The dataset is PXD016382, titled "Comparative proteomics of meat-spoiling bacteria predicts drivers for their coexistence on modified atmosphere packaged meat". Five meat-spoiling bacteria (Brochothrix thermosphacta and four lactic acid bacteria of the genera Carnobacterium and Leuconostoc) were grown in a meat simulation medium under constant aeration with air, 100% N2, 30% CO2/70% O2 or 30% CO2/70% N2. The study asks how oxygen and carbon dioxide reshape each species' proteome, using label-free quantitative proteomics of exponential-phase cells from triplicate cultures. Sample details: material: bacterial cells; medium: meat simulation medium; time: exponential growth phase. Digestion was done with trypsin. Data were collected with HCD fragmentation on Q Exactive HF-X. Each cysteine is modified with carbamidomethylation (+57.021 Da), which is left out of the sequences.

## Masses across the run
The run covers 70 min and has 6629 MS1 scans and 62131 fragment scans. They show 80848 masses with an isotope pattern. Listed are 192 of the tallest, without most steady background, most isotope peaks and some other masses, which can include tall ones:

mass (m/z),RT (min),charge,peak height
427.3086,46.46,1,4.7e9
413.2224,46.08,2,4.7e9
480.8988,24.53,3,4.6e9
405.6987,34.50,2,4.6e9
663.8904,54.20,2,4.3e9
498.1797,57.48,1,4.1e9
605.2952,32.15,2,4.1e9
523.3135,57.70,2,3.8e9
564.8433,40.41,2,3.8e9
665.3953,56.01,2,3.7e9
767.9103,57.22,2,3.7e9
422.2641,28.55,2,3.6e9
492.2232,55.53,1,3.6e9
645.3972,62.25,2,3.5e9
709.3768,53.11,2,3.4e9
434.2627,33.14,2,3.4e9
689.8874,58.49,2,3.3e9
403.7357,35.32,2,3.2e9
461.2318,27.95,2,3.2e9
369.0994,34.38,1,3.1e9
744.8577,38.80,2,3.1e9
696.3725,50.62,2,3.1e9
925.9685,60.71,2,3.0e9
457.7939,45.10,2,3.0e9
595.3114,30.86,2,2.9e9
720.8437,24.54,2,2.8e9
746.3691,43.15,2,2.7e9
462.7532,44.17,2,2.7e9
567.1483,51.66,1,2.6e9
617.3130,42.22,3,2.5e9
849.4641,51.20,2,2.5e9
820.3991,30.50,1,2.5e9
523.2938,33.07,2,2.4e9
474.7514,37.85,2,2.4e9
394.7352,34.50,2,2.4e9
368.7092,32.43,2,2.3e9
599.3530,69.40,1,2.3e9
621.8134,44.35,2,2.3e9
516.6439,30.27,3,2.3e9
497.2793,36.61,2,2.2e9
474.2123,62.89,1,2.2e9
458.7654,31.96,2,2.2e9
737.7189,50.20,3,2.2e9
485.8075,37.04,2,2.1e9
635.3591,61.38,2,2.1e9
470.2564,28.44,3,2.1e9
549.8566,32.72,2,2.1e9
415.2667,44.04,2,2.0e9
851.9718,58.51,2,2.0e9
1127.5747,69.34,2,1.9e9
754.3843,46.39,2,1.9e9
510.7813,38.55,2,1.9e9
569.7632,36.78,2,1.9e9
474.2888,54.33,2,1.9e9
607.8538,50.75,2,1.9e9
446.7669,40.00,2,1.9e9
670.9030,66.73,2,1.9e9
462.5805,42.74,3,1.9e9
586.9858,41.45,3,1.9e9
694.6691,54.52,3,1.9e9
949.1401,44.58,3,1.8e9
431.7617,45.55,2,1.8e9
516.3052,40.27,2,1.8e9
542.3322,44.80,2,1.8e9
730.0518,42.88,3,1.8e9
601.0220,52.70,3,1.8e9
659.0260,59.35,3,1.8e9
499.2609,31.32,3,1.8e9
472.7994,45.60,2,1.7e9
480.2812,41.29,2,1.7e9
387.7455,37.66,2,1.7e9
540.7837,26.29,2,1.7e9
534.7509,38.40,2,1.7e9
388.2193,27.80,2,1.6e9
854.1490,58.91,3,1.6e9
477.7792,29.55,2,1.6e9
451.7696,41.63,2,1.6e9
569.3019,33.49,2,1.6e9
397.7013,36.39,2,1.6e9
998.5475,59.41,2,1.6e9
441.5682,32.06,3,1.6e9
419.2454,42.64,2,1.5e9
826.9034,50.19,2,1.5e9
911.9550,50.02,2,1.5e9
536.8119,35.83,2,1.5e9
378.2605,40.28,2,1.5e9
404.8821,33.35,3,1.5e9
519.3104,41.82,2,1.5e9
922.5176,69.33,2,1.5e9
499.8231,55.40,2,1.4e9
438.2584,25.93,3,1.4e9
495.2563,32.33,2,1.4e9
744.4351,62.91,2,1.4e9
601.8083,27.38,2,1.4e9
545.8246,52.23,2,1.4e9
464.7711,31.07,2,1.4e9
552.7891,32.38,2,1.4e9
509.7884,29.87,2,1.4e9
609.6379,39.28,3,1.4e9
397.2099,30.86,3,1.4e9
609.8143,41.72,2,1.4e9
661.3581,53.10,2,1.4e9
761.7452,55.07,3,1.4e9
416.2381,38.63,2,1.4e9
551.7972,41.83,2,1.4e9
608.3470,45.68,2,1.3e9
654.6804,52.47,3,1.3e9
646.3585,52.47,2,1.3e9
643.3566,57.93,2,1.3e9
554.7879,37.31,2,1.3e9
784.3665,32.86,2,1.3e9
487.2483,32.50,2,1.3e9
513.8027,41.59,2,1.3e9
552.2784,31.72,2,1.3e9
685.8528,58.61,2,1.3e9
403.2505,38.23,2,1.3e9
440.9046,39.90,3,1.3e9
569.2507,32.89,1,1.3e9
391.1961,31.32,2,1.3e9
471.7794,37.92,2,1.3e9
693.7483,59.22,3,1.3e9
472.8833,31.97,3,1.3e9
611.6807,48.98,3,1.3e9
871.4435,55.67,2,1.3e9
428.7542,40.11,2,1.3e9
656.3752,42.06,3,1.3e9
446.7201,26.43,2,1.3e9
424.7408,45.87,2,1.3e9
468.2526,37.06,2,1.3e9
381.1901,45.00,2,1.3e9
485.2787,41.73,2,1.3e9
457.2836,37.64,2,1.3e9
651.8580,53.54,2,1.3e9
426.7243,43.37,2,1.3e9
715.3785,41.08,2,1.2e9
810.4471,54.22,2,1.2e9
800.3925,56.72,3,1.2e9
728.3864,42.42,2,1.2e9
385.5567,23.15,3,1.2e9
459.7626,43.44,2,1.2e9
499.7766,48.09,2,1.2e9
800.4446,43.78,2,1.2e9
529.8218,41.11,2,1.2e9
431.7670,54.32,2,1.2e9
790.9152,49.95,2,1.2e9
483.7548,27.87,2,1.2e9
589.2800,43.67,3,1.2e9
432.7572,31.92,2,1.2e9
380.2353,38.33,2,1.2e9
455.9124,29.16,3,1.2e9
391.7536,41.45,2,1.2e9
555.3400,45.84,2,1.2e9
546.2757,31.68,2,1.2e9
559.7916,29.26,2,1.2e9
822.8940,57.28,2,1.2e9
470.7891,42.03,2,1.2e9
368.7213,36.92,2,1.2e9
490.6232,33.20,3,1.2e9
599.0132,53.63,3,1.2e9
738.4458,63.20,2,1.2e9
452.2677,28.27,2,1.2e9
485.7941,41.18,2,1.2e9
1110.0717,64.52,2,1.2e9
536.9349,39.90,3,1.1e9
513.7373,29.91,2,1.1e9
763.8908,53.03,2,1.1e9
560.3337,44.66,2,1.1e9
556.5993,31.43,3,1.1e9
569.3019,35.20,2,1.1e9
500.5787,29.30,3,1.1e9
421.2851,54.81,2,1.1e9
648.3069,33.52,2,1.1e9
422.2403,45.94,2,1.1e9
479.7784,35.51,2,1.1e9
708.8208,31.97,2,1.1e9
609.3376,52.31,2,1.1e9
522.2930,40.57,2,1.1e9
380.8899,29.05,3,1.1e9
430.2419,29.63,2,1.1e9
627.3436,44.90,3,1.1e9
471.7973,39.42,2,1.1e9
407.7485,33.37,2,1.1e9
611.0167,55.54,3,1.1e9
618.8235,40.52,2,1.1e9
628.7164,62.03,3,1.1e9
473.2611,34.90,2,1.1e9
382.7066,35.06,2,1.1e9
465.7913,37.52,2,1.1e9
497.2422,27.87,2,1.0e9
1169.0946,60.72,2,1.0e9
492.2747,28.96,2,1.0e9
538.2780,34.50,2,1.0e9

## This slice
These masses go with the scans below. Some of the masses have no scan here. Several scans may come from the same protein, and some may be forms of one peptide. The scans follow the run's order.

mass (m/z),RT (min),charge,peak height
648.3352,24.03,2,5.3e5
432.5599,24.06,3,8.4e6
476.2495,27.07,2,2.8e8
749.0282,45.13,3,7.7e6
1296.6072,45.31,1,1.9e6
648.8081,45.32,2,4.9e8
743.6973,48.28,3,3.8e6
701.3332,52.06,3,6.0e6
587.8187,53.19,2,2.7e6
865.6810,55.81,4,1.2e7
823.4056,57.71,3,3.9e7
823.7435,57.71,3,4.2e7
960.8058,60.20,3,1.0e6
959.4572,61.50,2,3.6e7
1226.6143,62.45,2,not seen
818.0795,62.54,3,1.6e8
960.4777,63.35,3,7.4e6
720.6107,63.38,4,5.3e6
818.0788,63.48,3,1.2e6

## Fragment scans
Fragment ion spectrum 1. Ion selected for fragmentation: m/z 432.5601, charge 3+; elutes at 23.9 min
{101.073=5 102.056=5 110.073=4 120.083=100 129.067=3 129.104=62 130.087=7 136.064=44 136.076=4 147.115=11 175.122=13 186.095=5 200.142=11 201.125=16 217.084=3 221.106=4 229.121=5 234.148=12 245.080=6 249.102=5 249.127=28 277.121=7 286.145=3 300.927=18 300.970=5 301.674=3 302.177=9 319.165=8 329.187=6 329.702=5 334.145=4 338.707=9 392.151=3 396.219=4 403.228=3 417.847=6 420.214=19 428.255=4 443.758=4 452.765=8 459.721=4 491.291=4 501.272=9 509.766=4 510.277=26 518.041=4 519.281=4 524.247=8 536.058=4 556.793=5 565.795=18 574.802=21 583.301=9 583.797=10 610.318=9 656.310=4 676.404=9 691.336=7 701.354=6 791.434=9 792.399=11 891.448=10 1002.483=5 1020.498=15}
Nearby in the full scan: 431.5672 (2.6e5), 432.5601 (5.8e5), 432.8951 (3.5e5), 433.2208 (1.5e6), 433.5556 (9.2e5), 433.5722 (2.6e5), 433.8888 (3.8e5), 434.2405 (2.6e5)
Peak annotations: y1 = 147.115 | y2 = 234.148 | y4 = 491.291 | y6 = 676.404 | y6 2+ = 338.707 | y7 = 791.434 | y7 2+ = 396.219 | y8 2+ = 452.765 | y8 3+ = 302.177 | y9 2+ = 510.277 | y10 2+ = 574.802 | b2 = 277.121 | b3 = 392.151 | y1-H2O = 129.104 | y1-NH3 = 130.087 | y6-H2O 2+ = 329.702 | y8-H2O 2+ = 443.758 | y9-H2O 2+ = 501.272 | y10-H2O 2+ = 565.795 | a2 = 249.127 | internal DI-CO = 201.125 | internal ES = 217.084 | internal DI = 229.121 | internal ED = 245.080 | internal IDG = 286.145 | E immonium = 102.056 | F immonium = 120.083
Match: FEDIDGKKESK
Conf.: almost certain, 99%
Other candidates: none in contention

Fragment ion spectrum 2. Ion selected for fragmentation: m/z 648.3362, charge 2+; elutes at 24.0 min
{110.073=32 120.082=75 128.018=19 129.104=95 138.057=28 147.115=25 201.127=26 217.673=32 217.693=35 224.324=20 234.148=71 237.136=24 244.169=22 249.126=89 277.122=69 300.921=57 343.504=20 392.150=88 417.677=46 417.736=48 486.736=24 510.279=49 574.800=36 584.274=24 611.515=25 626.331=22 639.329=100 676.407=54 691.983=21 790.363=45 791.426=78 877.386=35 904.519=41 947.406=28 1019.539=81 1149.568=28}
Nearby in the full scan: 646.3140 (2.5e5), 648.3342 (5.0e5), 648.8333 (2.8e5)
The same neutral mass as scan 1, at another charge and at about the same time. Shared peaks include scan 1's b2, b3, y1, y2, y6, y7, y9 2+ and y10 2+.
Peak annotations: y1 = 147.115 | y2 = 234.148 | y6 = 676.407 | y7 = 791.426 | y8 = 904.519 | y9 = 1019.539 | y9 2+ = 510.279 | y10 2+ = 574.800 | b2 = 277.122 | b3 = 392.150 | b10 = 1149.568 | y1-H2O = 129.104 | a2 = 249.126 | p-H2O 2+ = 639.329 | F immonium = 120.082
Match: FEDIDGKKESK
Conf.: almost certain, 99%
Other candidates: none in contention

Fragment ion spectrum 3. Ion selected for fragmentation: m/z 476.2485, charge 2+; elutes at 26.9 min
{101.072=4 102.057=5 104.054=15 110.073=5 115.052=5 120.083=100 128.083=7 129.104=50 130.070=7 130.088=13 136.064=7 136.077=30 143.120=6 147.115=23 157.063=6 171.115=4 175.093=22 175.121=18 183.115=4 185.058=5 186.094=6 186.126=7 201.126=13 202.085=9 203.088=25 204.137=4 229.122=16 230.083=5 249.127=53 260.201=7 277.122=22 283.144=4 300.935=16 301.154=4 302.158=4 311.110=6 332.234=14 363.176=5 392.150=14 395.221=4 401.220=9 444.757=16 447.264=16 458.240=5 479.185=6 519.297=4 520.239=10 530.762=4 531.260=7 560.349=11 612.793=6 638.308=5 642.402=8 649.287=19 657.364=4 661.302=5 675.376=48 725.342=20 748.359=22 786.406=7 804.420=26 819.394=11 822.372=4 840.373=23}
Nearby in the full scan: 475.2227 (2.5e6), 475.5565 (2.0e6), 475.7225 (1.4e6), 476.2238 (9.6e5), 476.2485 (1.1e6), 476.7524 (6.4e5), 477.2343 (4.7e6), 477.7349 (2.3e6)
Against scan 2, the neutral mass is about 344.18 Da lighter. The peaks in common include scan 2's b2, b3 and y1. Shifted by that mass: that scan's y6 to 332.234 (y3 here), y8 to 560.349 (y5 here), y9 to 675.376 (y6 here).
Peak annotations: y1 = 147.115 | y3 = 332.234 | y4 = 447.264 | y5 = 560.349 | y6 = 675.376 | y7 = 804.420 | b2 = 277.122 | b3 = 392.150 | y1-H2O = 129.104 | y1-NH3 = 130.088 | y6-H2O = 657.364 | y7-H2O = 786.406 | a2 = 249.127 | internal GK = 186.126 | internal DI-CO = 201.126 | internal DI = 229.122 | internal DGK = 301.154 | E immonium = 102.057 | F immonium = 120.083
Match: FEDIDGKK
Conf.: almost certain, 99%
Other candidates: none in contention

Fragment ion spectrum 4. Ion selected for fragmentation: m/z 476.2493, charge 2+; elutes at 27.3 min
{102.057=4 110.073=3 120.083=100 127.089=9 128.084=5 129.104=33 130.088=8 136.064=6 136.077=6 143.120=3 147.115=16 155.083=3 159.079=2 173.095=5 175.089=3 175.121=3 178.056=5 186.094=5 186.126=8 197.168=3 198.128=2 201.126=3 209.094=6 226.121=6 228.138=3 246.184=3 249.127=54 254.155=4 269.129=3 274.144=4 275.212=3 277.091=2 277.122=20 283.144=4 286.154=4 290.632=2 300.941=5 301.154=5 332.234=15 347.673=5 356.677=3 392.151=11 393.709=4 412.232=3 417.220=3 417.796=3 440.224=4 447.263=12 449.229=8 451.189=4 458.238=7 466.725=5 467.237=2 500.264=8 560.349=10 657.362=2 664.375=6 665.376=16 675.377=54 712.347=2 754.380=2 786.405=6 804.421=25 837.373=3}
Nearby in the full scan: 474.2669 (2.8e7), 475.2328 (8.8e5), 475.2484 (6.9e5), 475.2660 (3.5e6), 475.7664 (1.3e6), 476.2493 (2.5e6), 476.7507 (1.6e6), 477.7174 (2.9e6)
The same precursor as scan 3 and at about the same time. The peaks in common include scan 3's b2, b3, y1, y3, y4, y5, y6 and y7.
Peak annotations: y1 = 147.115 | y2 = 275.212 | y3 = 332.234 | y4 = 447.263 | y5 = 560.349 | y6 = 675.377 | y7 = 804.421 | b2 = 277.122 | b3 = 392.151 | y1-H2O = 129.104 | y1-NH3 = 130.088 | y6-H2O = 657.362 | y7-H2O = 786.405 | y7-H2O 2+ = 393.709 | a2 = 249.127 | internal GK = 186.126 | internal DGK = 301.154 | E immonium = 102.057 | F immonium = 120.083
Match: FEDIDGKK
Conf.: almost certain, 99%
Other candidates: none in contention

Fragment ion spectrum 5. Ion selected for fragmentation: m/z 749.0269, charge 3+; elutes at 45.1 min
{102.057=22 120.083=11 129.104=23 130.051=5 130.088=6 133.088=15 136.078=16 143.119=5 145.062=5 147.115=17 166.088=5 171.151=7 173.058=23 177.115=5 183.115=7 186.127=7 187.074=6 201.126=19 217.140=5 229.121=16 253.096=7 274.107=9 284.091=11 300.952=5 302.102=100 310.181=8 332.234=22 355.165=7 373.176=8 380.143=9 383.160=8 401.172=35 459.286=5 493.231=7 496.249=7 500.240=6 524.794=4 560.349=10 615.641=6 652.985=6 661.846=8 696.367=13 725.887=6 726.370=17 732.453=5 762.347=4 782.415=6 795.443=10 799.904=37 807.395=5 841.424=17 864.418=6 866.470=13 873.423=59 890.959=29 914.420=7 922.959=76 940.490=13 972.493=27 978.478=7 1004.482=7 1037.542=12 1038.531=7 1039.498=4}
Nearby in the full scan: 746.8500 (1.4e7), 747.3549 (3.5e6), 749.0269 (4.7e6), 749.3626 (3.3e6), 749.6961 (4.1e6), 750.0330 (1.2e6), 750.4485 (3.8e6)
Compared with scan 4, the neutral mass is about 1293.57 Da heavier. Recurring here: scan 4's y1, y3 and y5.
Peak annotations: y1 = 147.115 | y3 = 332.234 | y5 = 560.349 | y11 2+ = 661.846 | y12 2+ = 726.370 | y13 2+ = 799.904 | y14 2+ = 873.423 | y15 2+ = 922.959 | y16 2+ = 972.493 | b2 = 173.058 | b3 = 302.102 | b4 = 401.172 | b5 = 500.240 | y1-H2O = 129.104 | y1-NH3 = 130.088 | y14-CH4SO 2+ = 841.424 | y14-H2O 2+ = 864.418 | y15-CH4SO 2+ = 890.959 | y16-CH4SO 2+ = 940.490 | b3-H2O = 284.091 | b4-H2O = 383.160 | a2 = 145.062 | a3 = 274.107 | a4 = 373.176 | internal GK = 186.127 | internal GE = 187.074 | internal EV-CO = 201.126 | internal EV = 229.121 | E immonium = 102.057 | F immonium = 120.083
Match: DGEVVM[Oxidation]FENTRFEDIDGKK
Conf.: almost certain, 99%
Other candidates: none in contention

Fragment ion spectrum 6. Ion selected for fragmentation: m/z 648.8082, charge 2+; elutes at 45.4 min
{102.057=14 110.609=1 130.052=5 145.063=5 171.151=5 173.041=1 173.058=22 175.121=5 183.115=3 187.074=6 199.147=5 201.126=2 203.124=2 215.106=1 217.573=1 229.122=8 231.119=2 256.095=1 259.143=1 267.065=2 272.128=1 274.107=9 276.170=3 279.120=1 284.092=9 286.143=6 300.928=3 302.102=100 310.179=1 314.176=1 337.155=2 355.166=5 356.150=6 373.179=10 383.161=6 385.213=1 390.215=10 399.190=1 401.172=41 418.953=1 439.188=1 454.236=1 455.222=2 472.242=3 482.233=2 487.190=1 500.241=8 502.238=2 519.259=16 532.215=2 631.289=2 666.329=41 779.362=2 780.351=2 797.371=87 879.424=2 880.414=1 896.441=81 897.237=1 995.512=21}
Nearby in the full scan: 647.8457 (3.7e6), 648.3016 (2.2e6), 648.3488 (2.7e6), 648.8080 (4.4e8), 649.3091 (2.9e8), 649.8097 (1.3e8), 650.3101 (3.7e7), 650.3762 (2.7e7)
Compared with scan 5, the neutral mass is about 948.46 Da lighter. Recurring here: scan 5's b2, b3, b4 and b5. Moved by the same mass, divided by the ion's charge: scan 5's y14 2+ to 399.190 (y6 2+ here).
Peak annotations: y1 = 175.121 | y2 = 276.170 | y3 = 390.215 | y4 = 519.259 | y5 = 666.329 | y6 = 797.371 | y6 2+ = 399.190 | y7 = 896.441 | y8 = 995.512 | b2 = 173.058 | b3 = 302.102 | b4 = 401.172 | b5 = 500.241 | b6 = 631.289 | y2-NH3 = 259.143 | y6-H2O = 779.362 | y6-NH3 = 780.351 | b3-H2O = 284.092 | b4-H2O = 383.161 | b5-H2O = 482.233 | a2 = 145.063 | a3 = 274.107 | a4 = 373.179 | a5 = 472.242 | internal VV-CO = 171.151 | internal GE = 187.074 | internal VV = 199.147 | internal EV-CO = 201.126 | internal VM-CO = 203.124 | internal EV = 229.122 | internal VM = 231.119 | internal MF = 279.120 | internal GEV = 286.143 | internal GEVV = 385.213 | E immonium = 102.057
Match: DGEVVMFENTR
Conf.: almost certain, 99%
Other candidates: none in contention

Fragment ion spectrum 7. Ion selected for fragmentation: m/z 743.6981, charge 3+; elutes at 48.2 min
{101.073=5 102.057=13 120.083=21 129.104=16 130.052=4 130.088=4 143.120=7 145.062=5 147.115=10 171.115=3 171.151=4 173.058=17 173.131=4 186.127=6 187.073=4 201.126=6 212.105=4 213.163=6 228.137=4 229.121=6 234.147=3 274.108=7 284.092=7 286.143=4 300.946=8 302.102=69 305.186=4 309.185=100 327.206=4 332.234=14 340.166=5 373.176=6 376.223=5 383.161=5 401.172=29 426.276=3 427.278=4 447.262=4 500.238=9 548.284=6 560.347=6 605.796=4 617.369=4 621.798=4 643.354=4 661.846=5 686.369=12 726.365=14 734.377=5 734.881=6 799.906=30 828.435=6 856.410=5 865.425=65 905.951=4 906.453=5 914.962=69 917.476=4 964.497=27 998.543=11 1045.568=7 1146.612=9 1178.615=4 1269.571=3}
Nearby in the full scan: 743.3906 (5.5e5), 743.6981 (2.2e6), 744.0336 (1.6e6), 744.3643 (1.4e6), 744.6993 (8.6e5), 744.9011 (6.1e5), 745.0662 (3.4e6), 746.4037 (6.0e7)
Against scan 5, this peptide measures about 15.99 Da lighter. Shared peaks include that scan's b4, b5, y1, y3, y5, y11 2+, y12 2+ and y13 2+. Shifted by that mass, divided by the ion's charge: scan 5's y14 2+ to 865.425, y15 2+ to 914.962, y16 2+ to 964.497.
Peak annotations: y1 = 147.115 | y3 = 332.234 | y4 = 447.262 | y5 = 560.347 | y11 2+ = 661.846 | y12 2+ = 726.365 | y13 2+ = 799.906 | y14 2+ = 865.425 | y15 2+ = 914.962 | y16 2+ = 964.497 | b2 = 173.058 | b3 = 302.102 | b4 = 401.172 | b5 = 500.238 | y1-H2O = 129.104 | y1-NH3 = 130.088 | y15-H2O 2+ = 905.951 | y15-NH3 2+ = 906.453 | b3-H2O = 284.092 | b4-H2O = 383.161 | a2 = 145.062 | a3 = 274.108 | a4 = 373.176 | internal GK = 186.127 | internal GE = 187.073 | internal EV-CO = 201.126 | internal EV = 229.121 | internal GEV = 286.143 | E immonium = 102.057 | F immonium = 120.083
Match: DGEVVMFENTRFEDIDGKK
Conf.: almost certain, 99%
Other candidates: none in contention

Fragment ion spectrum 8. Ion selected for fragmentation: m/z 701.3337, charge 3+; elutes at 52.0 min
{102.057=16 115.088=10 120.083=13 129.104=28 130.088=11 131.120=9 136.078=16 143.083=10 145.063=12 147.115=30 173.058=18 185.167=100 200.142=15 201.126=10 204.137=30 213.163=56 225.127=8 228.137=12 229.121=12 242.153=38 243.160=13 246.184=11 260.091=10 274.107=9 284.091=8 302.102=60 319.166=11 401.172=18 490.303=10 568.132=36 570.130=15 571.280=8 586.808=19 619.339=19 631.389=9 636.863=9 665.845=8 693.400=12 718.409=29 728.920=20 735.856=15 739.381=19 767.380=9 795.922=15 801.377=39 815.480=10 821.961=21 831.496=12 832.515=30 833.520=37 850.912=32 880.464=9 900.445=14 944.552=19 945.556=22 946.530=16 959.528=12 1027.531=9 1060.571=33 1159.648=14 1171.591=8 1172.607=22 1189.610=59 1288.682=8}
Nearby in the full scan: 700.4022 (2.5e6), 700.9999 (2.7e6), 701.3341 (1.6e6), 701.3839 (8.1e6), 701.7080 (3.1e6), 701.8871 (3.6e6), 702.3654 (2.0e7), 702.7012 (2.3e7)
Peak annotations: y1 = 147.115 | y2 = 204.137 | y3 = 319.166 | y12 2+ = 735.856 | y13 2+ = 801.377 | y14 2+ = 850.912 | y15 2+ = 900.445 | b2 = 173.058 | b3 = 302.102 | b4 = 401.172 | y1-H2O = 129.104 | y1-NH3 = 130.088 | b3-H2O = 284.091 | a2 = 145.063 | a3 = 274.107 | E immonium = 102.057 | F immonium = 120.083
Match: DGEVVMFENTRFEDIDGK picked at isotope +1
Conf.: highly likely, 90%
Other candidates: none in contention

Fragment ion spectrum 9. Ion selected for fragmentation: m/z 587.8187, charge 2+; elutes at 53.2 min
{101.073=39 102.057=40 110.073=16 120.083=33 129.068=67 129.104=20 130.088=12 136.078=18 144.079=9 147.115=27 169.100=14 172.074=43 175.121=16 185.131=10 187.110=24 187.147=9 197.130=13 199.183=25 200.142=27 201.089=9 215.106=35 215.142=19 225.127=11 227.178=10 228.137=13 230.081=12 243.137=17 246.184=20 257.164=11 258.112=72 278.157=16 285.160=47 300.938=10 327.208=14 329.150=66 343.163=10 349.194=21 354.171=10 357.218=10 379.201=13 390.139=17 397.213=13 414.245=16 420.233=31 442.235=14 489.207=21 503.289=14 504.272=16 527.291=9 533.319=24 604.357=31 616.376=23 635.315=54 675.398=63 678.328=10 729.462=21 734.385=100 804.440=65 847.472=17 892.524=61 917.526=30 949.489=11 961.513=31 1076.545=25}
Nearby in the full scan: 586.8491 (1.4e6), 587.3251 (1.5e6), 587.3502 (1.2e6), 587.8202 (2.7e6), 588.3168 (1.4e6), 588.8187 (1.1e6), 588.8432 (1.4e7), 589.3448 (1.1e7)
Peak annotations: y1 = 147.115 | y2 = 278.157 | y3 = 349.194 | y4 = 420.233 | y5 = 533.319 | y6 = 604.357 | y7 = 675.398 | y8 = 804.440 | y9 = 917.526 | b2 = 129.068 | b3 = 258.112 | y1-H2O = 129.104 | y1-NH3 = 130.088 | a2 = 101.073 | internal AAIA = 327.208 | E immonium = 102.057
Match: GAELEAAIAAMK
Conf.: almost certain, 99%
Other candidates: none in contention

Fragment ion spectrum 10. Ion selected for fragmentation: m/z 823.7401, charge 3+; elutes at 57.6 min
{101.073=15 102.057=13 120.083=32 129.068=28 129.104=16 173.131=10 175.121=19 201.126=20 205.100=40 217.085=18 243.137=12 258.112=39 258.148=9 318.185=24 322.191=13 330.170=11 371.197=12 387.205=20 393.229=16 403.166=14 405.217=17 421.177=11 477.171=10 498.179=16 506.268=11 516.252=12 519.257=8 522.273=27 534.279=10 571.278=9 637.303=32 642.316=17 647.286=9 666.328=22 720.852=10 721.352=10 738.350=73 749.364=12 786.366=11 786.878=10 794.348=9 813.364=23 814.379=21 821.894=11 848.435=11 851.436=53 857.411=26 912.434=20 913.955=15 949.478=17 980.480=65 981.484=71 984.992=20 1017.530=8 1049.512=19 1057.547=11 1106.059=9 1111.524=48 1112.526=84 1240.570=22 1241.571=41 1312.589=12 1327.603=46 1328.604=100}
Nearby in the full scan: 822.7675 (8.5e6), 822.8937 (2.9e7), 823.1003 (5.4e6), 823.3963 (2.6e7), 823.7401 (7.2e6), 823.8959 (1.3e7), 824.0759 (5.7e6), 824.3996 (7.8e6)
Peak annotations: y1 = 175.121 | y4 = 519.257 | y5 = 666.328 | y6 = 813.364 | y7 = 912.434 | y11 = 1312.589 | y12 2+ = 720.852 | y13 2+ = 786.366 | y14 2+ = 821.894 | y15 2+ = 857.411 | y16 2+ = 913.955 | y17 2+ = 949.478 | y18 2+ = 984.992 | y19 2+ = 1049.512 | y20 2+ = 1106.059 | b2 = 129.068 | b3 = 258.112 | b4 = 371.197 | b6 = 571.278 | b7 = 642.316 | y6-CH4SO = 749.364 | y7-CH4SO = 848.435 | a2 = 101.073 | E immonium = 102.057 | F immonium = 120.083 | y12 2+ isotope = 721.352
Match: GAELEAAIAAMKDGEVVM[Oxidation]FENTR picked at isotope +1
Conf.: almost certain, 98%
Other candidates: none in contention

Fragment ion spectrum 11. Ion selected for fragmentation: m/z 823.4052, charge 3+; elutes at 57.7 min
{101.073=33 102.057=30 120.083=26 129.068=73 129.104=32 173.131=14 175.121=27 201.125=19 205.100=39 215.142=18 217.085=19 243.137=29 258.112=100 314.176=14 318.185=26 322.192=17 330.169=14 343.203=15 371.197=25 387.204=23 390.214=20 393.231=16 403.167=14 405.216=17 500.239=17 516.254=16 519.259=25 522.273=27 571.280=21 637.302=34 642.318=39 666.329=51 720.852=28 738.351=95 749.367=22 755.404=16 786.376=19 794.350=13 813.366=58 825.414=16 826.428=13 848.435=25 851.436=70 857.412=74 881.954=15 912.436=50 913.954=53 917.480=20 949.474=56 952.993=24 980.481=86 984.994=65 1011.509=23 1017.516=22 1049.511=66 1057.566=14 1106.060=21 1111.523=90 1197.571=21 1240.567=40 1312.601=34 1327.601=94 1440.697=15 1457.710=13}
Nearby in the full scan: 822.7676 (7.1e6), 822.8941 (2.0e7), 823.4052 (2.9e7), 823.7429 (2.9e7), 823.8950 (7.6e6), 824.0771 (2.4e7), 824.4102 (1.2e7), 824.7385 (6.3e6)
Against scan 6, this peptide measures about 1171.59 Da heavier. Shared peaks include scan 6's y1, y3, y4 and y5. Shifted by that mass, divided by the ion's charge: scan 6's y6 2+ to 984.994 (y18 2+ here).
Peak annotations: y1 = 175.121 | y3 = 390.214 | y4 = 519.259 | y5 = 666.329 | y6 = 813.366 | y7 = 912.436 | y8 = 1011.509 | y10 = 1197.571 | y11 = 1312.601 | y12 = 1440.697 | y12 2+ = 720.852 | y13 2+ = 786.376 | y15 2+ = 857.412 | y16 2+ = 913.954 | y17 2+ = 949.474 | y18 2+ = 984.994 | y19 2+ = 1049.511 | y20 2+ = 1106.060 | b2 = 129.068 | b3 = 258.112 | b4 = 371.197 | b5 = 500.239 | b6 = 571.280 | b7 = 642.318 | b8 = 755.404 | b15 = 1457.710 | y6-CH4SO = 749.367 | y7-CH4SO = 848.435 | y15-CH4SO 2+ = 825.414 | y16-CH4SO 2+ = 881.954 | y17-CH4SO 2+ = 917.480 | y18-CH4SO 2+ = 952.993 | y19-CH4SO 2+ = 1017.516 | a2 = 101.073 | a4 = 343.203 | internal EL-CO = 215.142 | internal EL = 243.137 | internal AEL = 314.176 | E immonium = 102.057 | F immonium = 120.083
Match: GAELEAAIAAMKDGEVVM[Oxidation]FENTR
Conf.: highly likely, 90%
Other candidates: none in contention
Likely co-fragmented peptide: FGISEMEITDEAFR (2+, m/z 822.89): b2 = 205.100 | b3 = 318.185 | y2 = 322.192 | y3 = 393.231 | b4 = 405.216 | y4 = 522.273 | y5 = 637.302 | y6 = 738.351 | b7 = 794.350 | y7 = 851.436 | y8 = 980.481 | y9 = 1111.523 | y10 = 1240.567 | y11 = 1327.601

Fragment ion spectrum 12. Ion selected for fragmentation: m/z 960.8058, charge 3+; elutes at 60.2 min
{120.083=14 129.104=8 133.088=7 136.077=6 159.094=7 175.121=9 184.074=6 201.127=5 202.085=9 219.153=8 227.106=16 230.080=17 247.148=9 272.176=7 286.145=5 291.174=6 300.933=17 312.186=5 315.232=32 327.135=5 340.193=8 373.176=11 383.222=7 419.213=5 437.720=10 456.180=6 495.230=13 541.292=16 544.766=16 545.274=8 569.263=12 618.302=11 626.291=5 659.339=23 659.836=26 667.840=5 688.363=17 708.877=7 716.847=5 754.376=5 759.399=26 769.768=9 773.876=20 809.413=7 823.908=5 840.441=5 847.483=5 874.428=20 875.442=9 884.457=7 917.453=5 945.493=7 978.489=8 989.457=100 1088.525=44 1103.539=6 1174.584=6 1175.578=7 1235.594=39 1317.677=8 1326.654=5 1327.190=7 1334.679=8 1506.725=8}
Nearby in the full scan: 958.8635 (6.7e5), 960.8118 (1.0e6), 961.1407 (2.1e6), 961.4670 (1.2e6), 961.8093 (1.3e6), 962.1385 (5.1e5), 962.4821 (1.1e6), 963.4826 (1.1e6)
Peak annotations: y1 = 175.121 | y2 = 312.186 | y3 = 383.222 | y5 = 541.292 | y6 = 688.363 | y7 = 759.399 | y8 = 874.428 | y8 2+ = 437.720 | y9 = 989.457 | y9 2+ = 495.230 | y10 = 1088.525 | y10 2+ = 544.766 | y11 = 1235.594 | y11 2+ = 618.302 | y12 = 1334.679 | y12 2+ = 667.840 | y14 = 1506.725 | b2 = 230.080 | b3 = 327.135 | b4 = 456.180 | b5 = 569.263 | b6 = 626.291 | b7 = 754.376 | b8 = 917.453 | b9 = 1103.539 | b10 = 1174.584 | b14 2+ = 773.876 | y13-NH3 2+ = 716.847 | a2 = 202.085 | internal SL = 201.127 | internal VF-CO = 219.153 | internal PE = 227.106 | internal VF = 247.148 | internal LGD = 286.145 | internal PEL = 340.193 | internal SLGD = 373.176 | F immonium = 120.083 | Y immonium = 136.077 | W immonium = 159.094 | b10 isotope = 1175.578
Match: NDPELGKYWASLGDVFVN[Deamidated]DAFGTAHR
Conf.: almost certain, 99%
Other candidates: none in contention

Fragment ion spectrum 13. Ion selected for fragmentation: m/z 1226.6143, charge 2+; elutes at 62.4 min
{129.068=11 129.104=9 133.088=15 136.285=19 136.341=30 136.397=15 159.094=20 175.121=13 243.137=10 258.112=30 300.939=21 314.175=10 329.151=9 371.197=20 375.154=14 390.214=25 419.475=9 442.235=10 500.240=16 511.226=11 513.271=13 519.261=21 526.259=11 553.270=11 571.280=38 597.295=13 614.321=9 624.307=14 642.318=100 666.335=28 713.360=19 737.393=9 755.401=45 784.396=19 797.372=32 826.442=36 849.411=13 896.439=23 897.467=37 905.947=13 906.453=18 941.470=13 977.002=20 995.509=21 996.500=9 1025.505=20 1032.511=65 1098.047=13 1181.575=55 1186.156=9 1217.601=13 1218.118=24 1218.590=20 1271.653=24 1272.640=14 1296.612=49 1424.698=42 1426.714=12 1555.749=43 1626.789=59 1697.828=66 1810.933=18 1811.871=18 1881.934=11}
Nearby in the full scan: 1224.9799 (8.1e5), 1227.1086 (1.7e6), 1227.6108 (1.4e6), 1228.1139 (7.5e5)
Compared with scan 11, this peptide measures about 15.98 Da lighter. Shared peaks include scan 11's b5, b6, b7, b8, y1, y3, y4 and y5. Shifted by that mass: that scan's y6 to 797.372, y7 to 896.439, y8 to 995.509, y10 to 1181.575, y11 to 1296.612.
Peak annotations: y1 = 175.121 | y3 = 390.214 | y4 = 519.261 | y5 = 666.335 | y6 = 797.372 | y7 = 896.439 | y8 = 995.509 | y10 = 1181.575 | y11 = 1296.612 | y12 = 1424.698 | y13 = 1555.749 | y14 = 1626.789 | y15 = 1697.828 | y15 2+ = 849.411 | y16 = 1810.933 | y16 2+ = 905.947 | y17 = 1881.934 | y17 2+ = 941.470 | y18 2+ = 977.002 | y20 2+ = 1098.047 | b2 = 129.068 | b3 = 258.112 | b4 = 371.197 | b5 = 500.240 | b6 = 571.280 | b7 = 642.318 | b8 = 755.401 | b9 = 826.442 | b10 = 897.467 | b13 = 1271.653 | y19-H2O 2+ = 1032.511 | b6-H2O = 553.270 | b7-H2O = 624.307 | b8-H2O = 737.393 | a7 = 614.321 | p-H2O 2+ = 1217.601 | p-NH3 2+ = 1218.118 | internal EL = 243.137 | internal AEL = 314.175 | y16 2+ isotope = 906.453
Match: GAELEAAIAAMKDGEVVMFENTR
Conf.: almost certain, 99%
Other candidates: none in contention

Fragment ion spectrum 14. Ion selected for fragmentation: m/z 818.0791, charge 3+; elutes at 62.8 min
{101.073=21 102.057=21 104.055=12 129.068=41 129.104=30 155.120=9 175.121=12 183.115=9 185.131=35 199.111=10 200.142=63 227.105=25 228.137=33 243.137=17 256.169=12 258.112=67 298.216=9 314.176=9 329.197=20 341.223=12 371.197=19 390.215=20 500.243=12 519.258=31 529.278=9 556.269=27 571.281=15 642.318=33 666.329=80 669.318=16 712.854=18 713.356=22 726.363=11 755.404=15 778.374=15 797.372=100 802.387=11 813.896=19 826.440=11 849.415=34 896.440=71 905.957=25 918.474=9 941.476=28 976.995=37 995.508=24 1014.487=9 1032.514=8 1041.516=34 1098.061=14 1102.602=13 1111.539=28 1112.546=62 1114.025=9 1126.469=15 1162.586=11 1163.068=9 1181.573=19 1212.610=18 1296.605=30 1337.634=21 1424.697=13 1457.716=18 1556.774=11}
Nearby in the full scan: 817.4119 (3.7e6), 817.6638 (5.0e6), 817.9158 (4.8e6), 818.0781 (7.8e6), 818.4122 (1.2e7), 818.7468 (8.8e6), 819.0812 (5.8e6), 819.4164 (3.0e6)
Same neutral mass as scan 13, in a different charge state and at about the same time. Recurring here: scan 13's y10, y11, y12, y15 2+, y16 2+, y17 2+, y18 2+ and y20 2+.
Peak annotations: y1 = 175.121 | y3 = 390.215 | y4 = 519.258 | y5 = 666.329 | y6 = 797.372 | y7 = 896.440 | y8 = 995.508 | y10 = 1181.573 | y11 = 1296.605 | y12 = 1424.697 | y12 2+ = 712.854 | y13 2+ = 778.374 | y14 2+ = 813.896 | y15 2+ = 849.415 | y16 2+ = 905.957 | y17 2+ = 941.476 | y18 2+ = 976.995 | y19 2+ = 1041.516 | y20 2+ = 1098.061 | y21 2+ = 1162.586 | b2 = 129.068 | b3 = 258.112 | b4 = 371.197 | b5 = 500.243 | b6 = 571.281 | b7 = 642.318 | b8 = 755.404 | b9 = 826.440 | b15 = 1457.716 | b16 = 1556.774 | y19-H2O 2+ = 1032.514 | a2 = 101.073 | internal AI = 185.131 | internal EL = 243.137 | internal AAI = 256.169 | internal AEL = 314.176 | E immonium = 102.057 | M immonium = 104.055 | y12 2+ isotope = 713.356
Match: GAELEAAIAAMKDGEVVMFENTR
Conf.: almost certain, 99%
Other candidates: none in contention

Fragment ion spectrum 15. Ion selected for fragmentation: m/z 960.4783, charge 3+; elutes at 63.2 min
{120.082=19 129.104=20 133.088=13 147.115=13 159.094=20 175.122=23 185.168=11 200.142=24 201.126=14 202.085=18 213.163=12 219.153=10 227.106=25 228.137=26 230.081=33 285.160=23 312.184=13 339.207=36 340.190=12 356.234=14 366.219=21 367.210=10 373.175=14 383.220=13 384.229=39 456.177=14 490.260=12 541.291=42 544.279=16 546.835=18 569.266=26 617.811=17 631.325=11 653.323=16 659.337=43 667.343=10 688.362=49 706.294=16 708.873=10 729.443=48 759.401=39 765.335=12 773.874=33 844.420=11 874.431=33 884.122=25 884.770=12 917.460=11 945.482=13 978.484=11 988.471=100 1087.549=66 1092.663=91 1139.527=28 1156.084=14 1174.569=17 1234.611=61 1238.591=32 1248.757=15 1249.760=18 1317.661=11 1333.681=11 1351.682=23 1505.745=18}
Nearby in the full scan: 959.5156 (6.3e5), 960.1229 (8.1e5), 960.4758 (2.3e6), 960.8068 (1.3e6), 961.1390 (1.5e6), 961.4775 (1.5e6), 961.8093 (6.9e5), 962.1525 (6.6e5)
Against scan 12, the neutral mass is about 0.98 Da lighter. Shared peaks include scan 12's b14 2+, y1, y2, y3, y5, y6, y7 and y8. Shifted by that mass, divided by the ion's charge: that scan's y9 to 988.471, y10 to 1087.549, y10 2+ to 544.279, y11 to 1234.611, y11 2+ to 617.811.
Peak annotations: y1 = 175.122 | y2 = 312.184 | y3 = 383.220 | y5 = 541.291 | y6 = 688.362 | y7 = 759.401 | y8 = 874.431 | y9 = 988.471 | y10 = 1087.549 | y10 2+ = 544.279 | y11 = 1234.611 | y11 2+ = 617.811 | y12 = 1333.681 | y12 2+ = 667.343 | y14 = 1505.745 | y21 2+ = 1156.084 | y24 3+ = 884.122 | b2 = 230.081 | b4 = 456.177 | b5 = 569.266 | b10 = 1174.569 | b14 2+ = 773.874 | y16-H2O 2+ = 844.420 | a2 = 202.085 | internal SL = 201.126 | internal PE = 227.106 | internal PEL = 340.190 | internal SLGD = 373.175 | F immonium = 120.082 | W immonium = 159.094
Match: NDPELGKYWASLGDVFVNDAFGTAHR
Conf.: almost certain, 99%
Other candidates: none in contention

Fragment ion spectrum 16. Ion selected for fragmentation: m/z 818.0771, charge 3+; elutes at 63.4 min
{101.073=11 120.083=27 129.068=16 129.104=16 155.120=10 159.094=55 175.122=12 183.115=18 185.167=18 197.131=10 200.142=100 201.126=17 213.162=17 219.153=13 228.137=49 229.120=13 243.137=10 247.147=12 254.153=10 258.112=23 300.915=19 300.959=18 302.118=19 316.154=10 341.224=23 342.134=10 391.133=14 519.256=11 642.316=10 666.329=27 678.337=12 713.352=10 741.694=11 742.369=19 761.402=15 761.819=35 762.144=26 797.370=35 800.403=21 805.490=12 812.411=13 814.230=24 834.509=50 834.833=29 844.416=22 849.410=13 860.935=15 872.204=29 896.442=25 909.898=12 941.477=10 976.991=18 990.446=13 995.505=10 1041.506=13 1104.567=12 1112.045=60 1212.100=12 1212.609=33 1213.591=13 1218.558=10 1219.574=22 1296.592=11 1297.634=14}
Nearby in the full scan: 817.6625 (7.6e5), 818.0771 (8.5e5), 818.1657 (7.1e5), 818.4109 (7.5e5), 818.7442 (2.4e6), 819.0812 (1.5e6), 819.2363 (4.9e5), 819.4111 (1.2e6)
Same neutral mass as scan 13, at another charge. Shared peaks include that scan's y5, y6, y7, y8, y11, y15 2+, y17 2+ and y18 2+.
Peak annotations: y1 = 175.122 | y4 = 519.256 | y5 = 666.329 | y6 = 797.370 | y7 = 896.442 | y8 = 995.505 | y11 = 1296.592 | y15 2+ = 849.410 | y17 2+ = 941.477 | y18 2+ = 976.991 | y19 2+ = 1041.506 | b2 = 129.068 | b3 = 258.112 | b7 = 642.316 | a2 = 101.073 | p-NH3 3+ = 812.411 | F immonium = 120.083
Match: GAELEAAIAAMKDGEVVMFENTR
Conf.: almost certain, 99%
Other candidates: none in contention

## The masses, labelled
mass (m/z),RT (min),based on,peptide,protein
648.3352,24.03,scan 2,FEDIDGKKESK,pgk
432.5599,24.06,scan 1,FEDIDGKKESK,pgk
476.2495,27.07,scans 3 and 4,FEDIDGKK,pgk
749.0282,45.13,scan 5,DGEVVM[Oxidation]FENTRFEDIDGKK,pgk
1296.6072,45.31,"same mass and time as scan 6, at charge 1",DGEVVMFENTR,pgk
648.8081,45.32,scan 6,DGEVVMFENTR,pgk
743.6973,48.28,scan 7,DGEVVMFENTRFEDIDGKK,pgk
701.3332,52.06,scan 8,DGEVVMFENTRFEDIDGK picked at isotope +1,pgk
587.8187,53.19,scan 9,GAELEAAIAAMK,pgk
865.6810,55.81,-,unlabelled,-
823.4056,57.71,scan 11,GAELEAAIAAMKDGEVVM[Oxidation]FENTR,pgk
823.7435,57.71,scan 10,GAELEAAIAAMKDGEVVM[Oxidation]FENTR picked at isotope +1,pgk
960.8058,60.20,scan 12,NDPELGKYWASLGDVFVN[Deamidated]DAFGTAHR,pgk
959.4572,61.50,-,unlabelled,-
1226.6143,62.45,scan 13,GAELEAAIAAMKDGEVVMFENTR,pgk
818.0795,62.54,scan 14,GAELEAAIAAMKDGEVVMFENTR,pgk
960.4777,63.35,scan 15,NDPELGKYWASLGDVFVNDAFGTAHR,pgk
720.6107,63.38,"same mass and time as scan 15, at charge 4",NDPELGKYWASLGDVFVNDAFGTAHR,pgk
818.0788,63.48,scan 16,GAELEAAIAAMKDGEVVMFENTR,pgk

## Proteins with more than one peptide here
- Scans 1, 2, 3, 4, 5, 6, 7, 8, 9, 10, 11, 12, 13, 14, 15 and 16: 8 peptides of Phosphoglycerate kinase (pgk, A0AAW9JT32). These scans cover residues 97-156 of its 394 residues.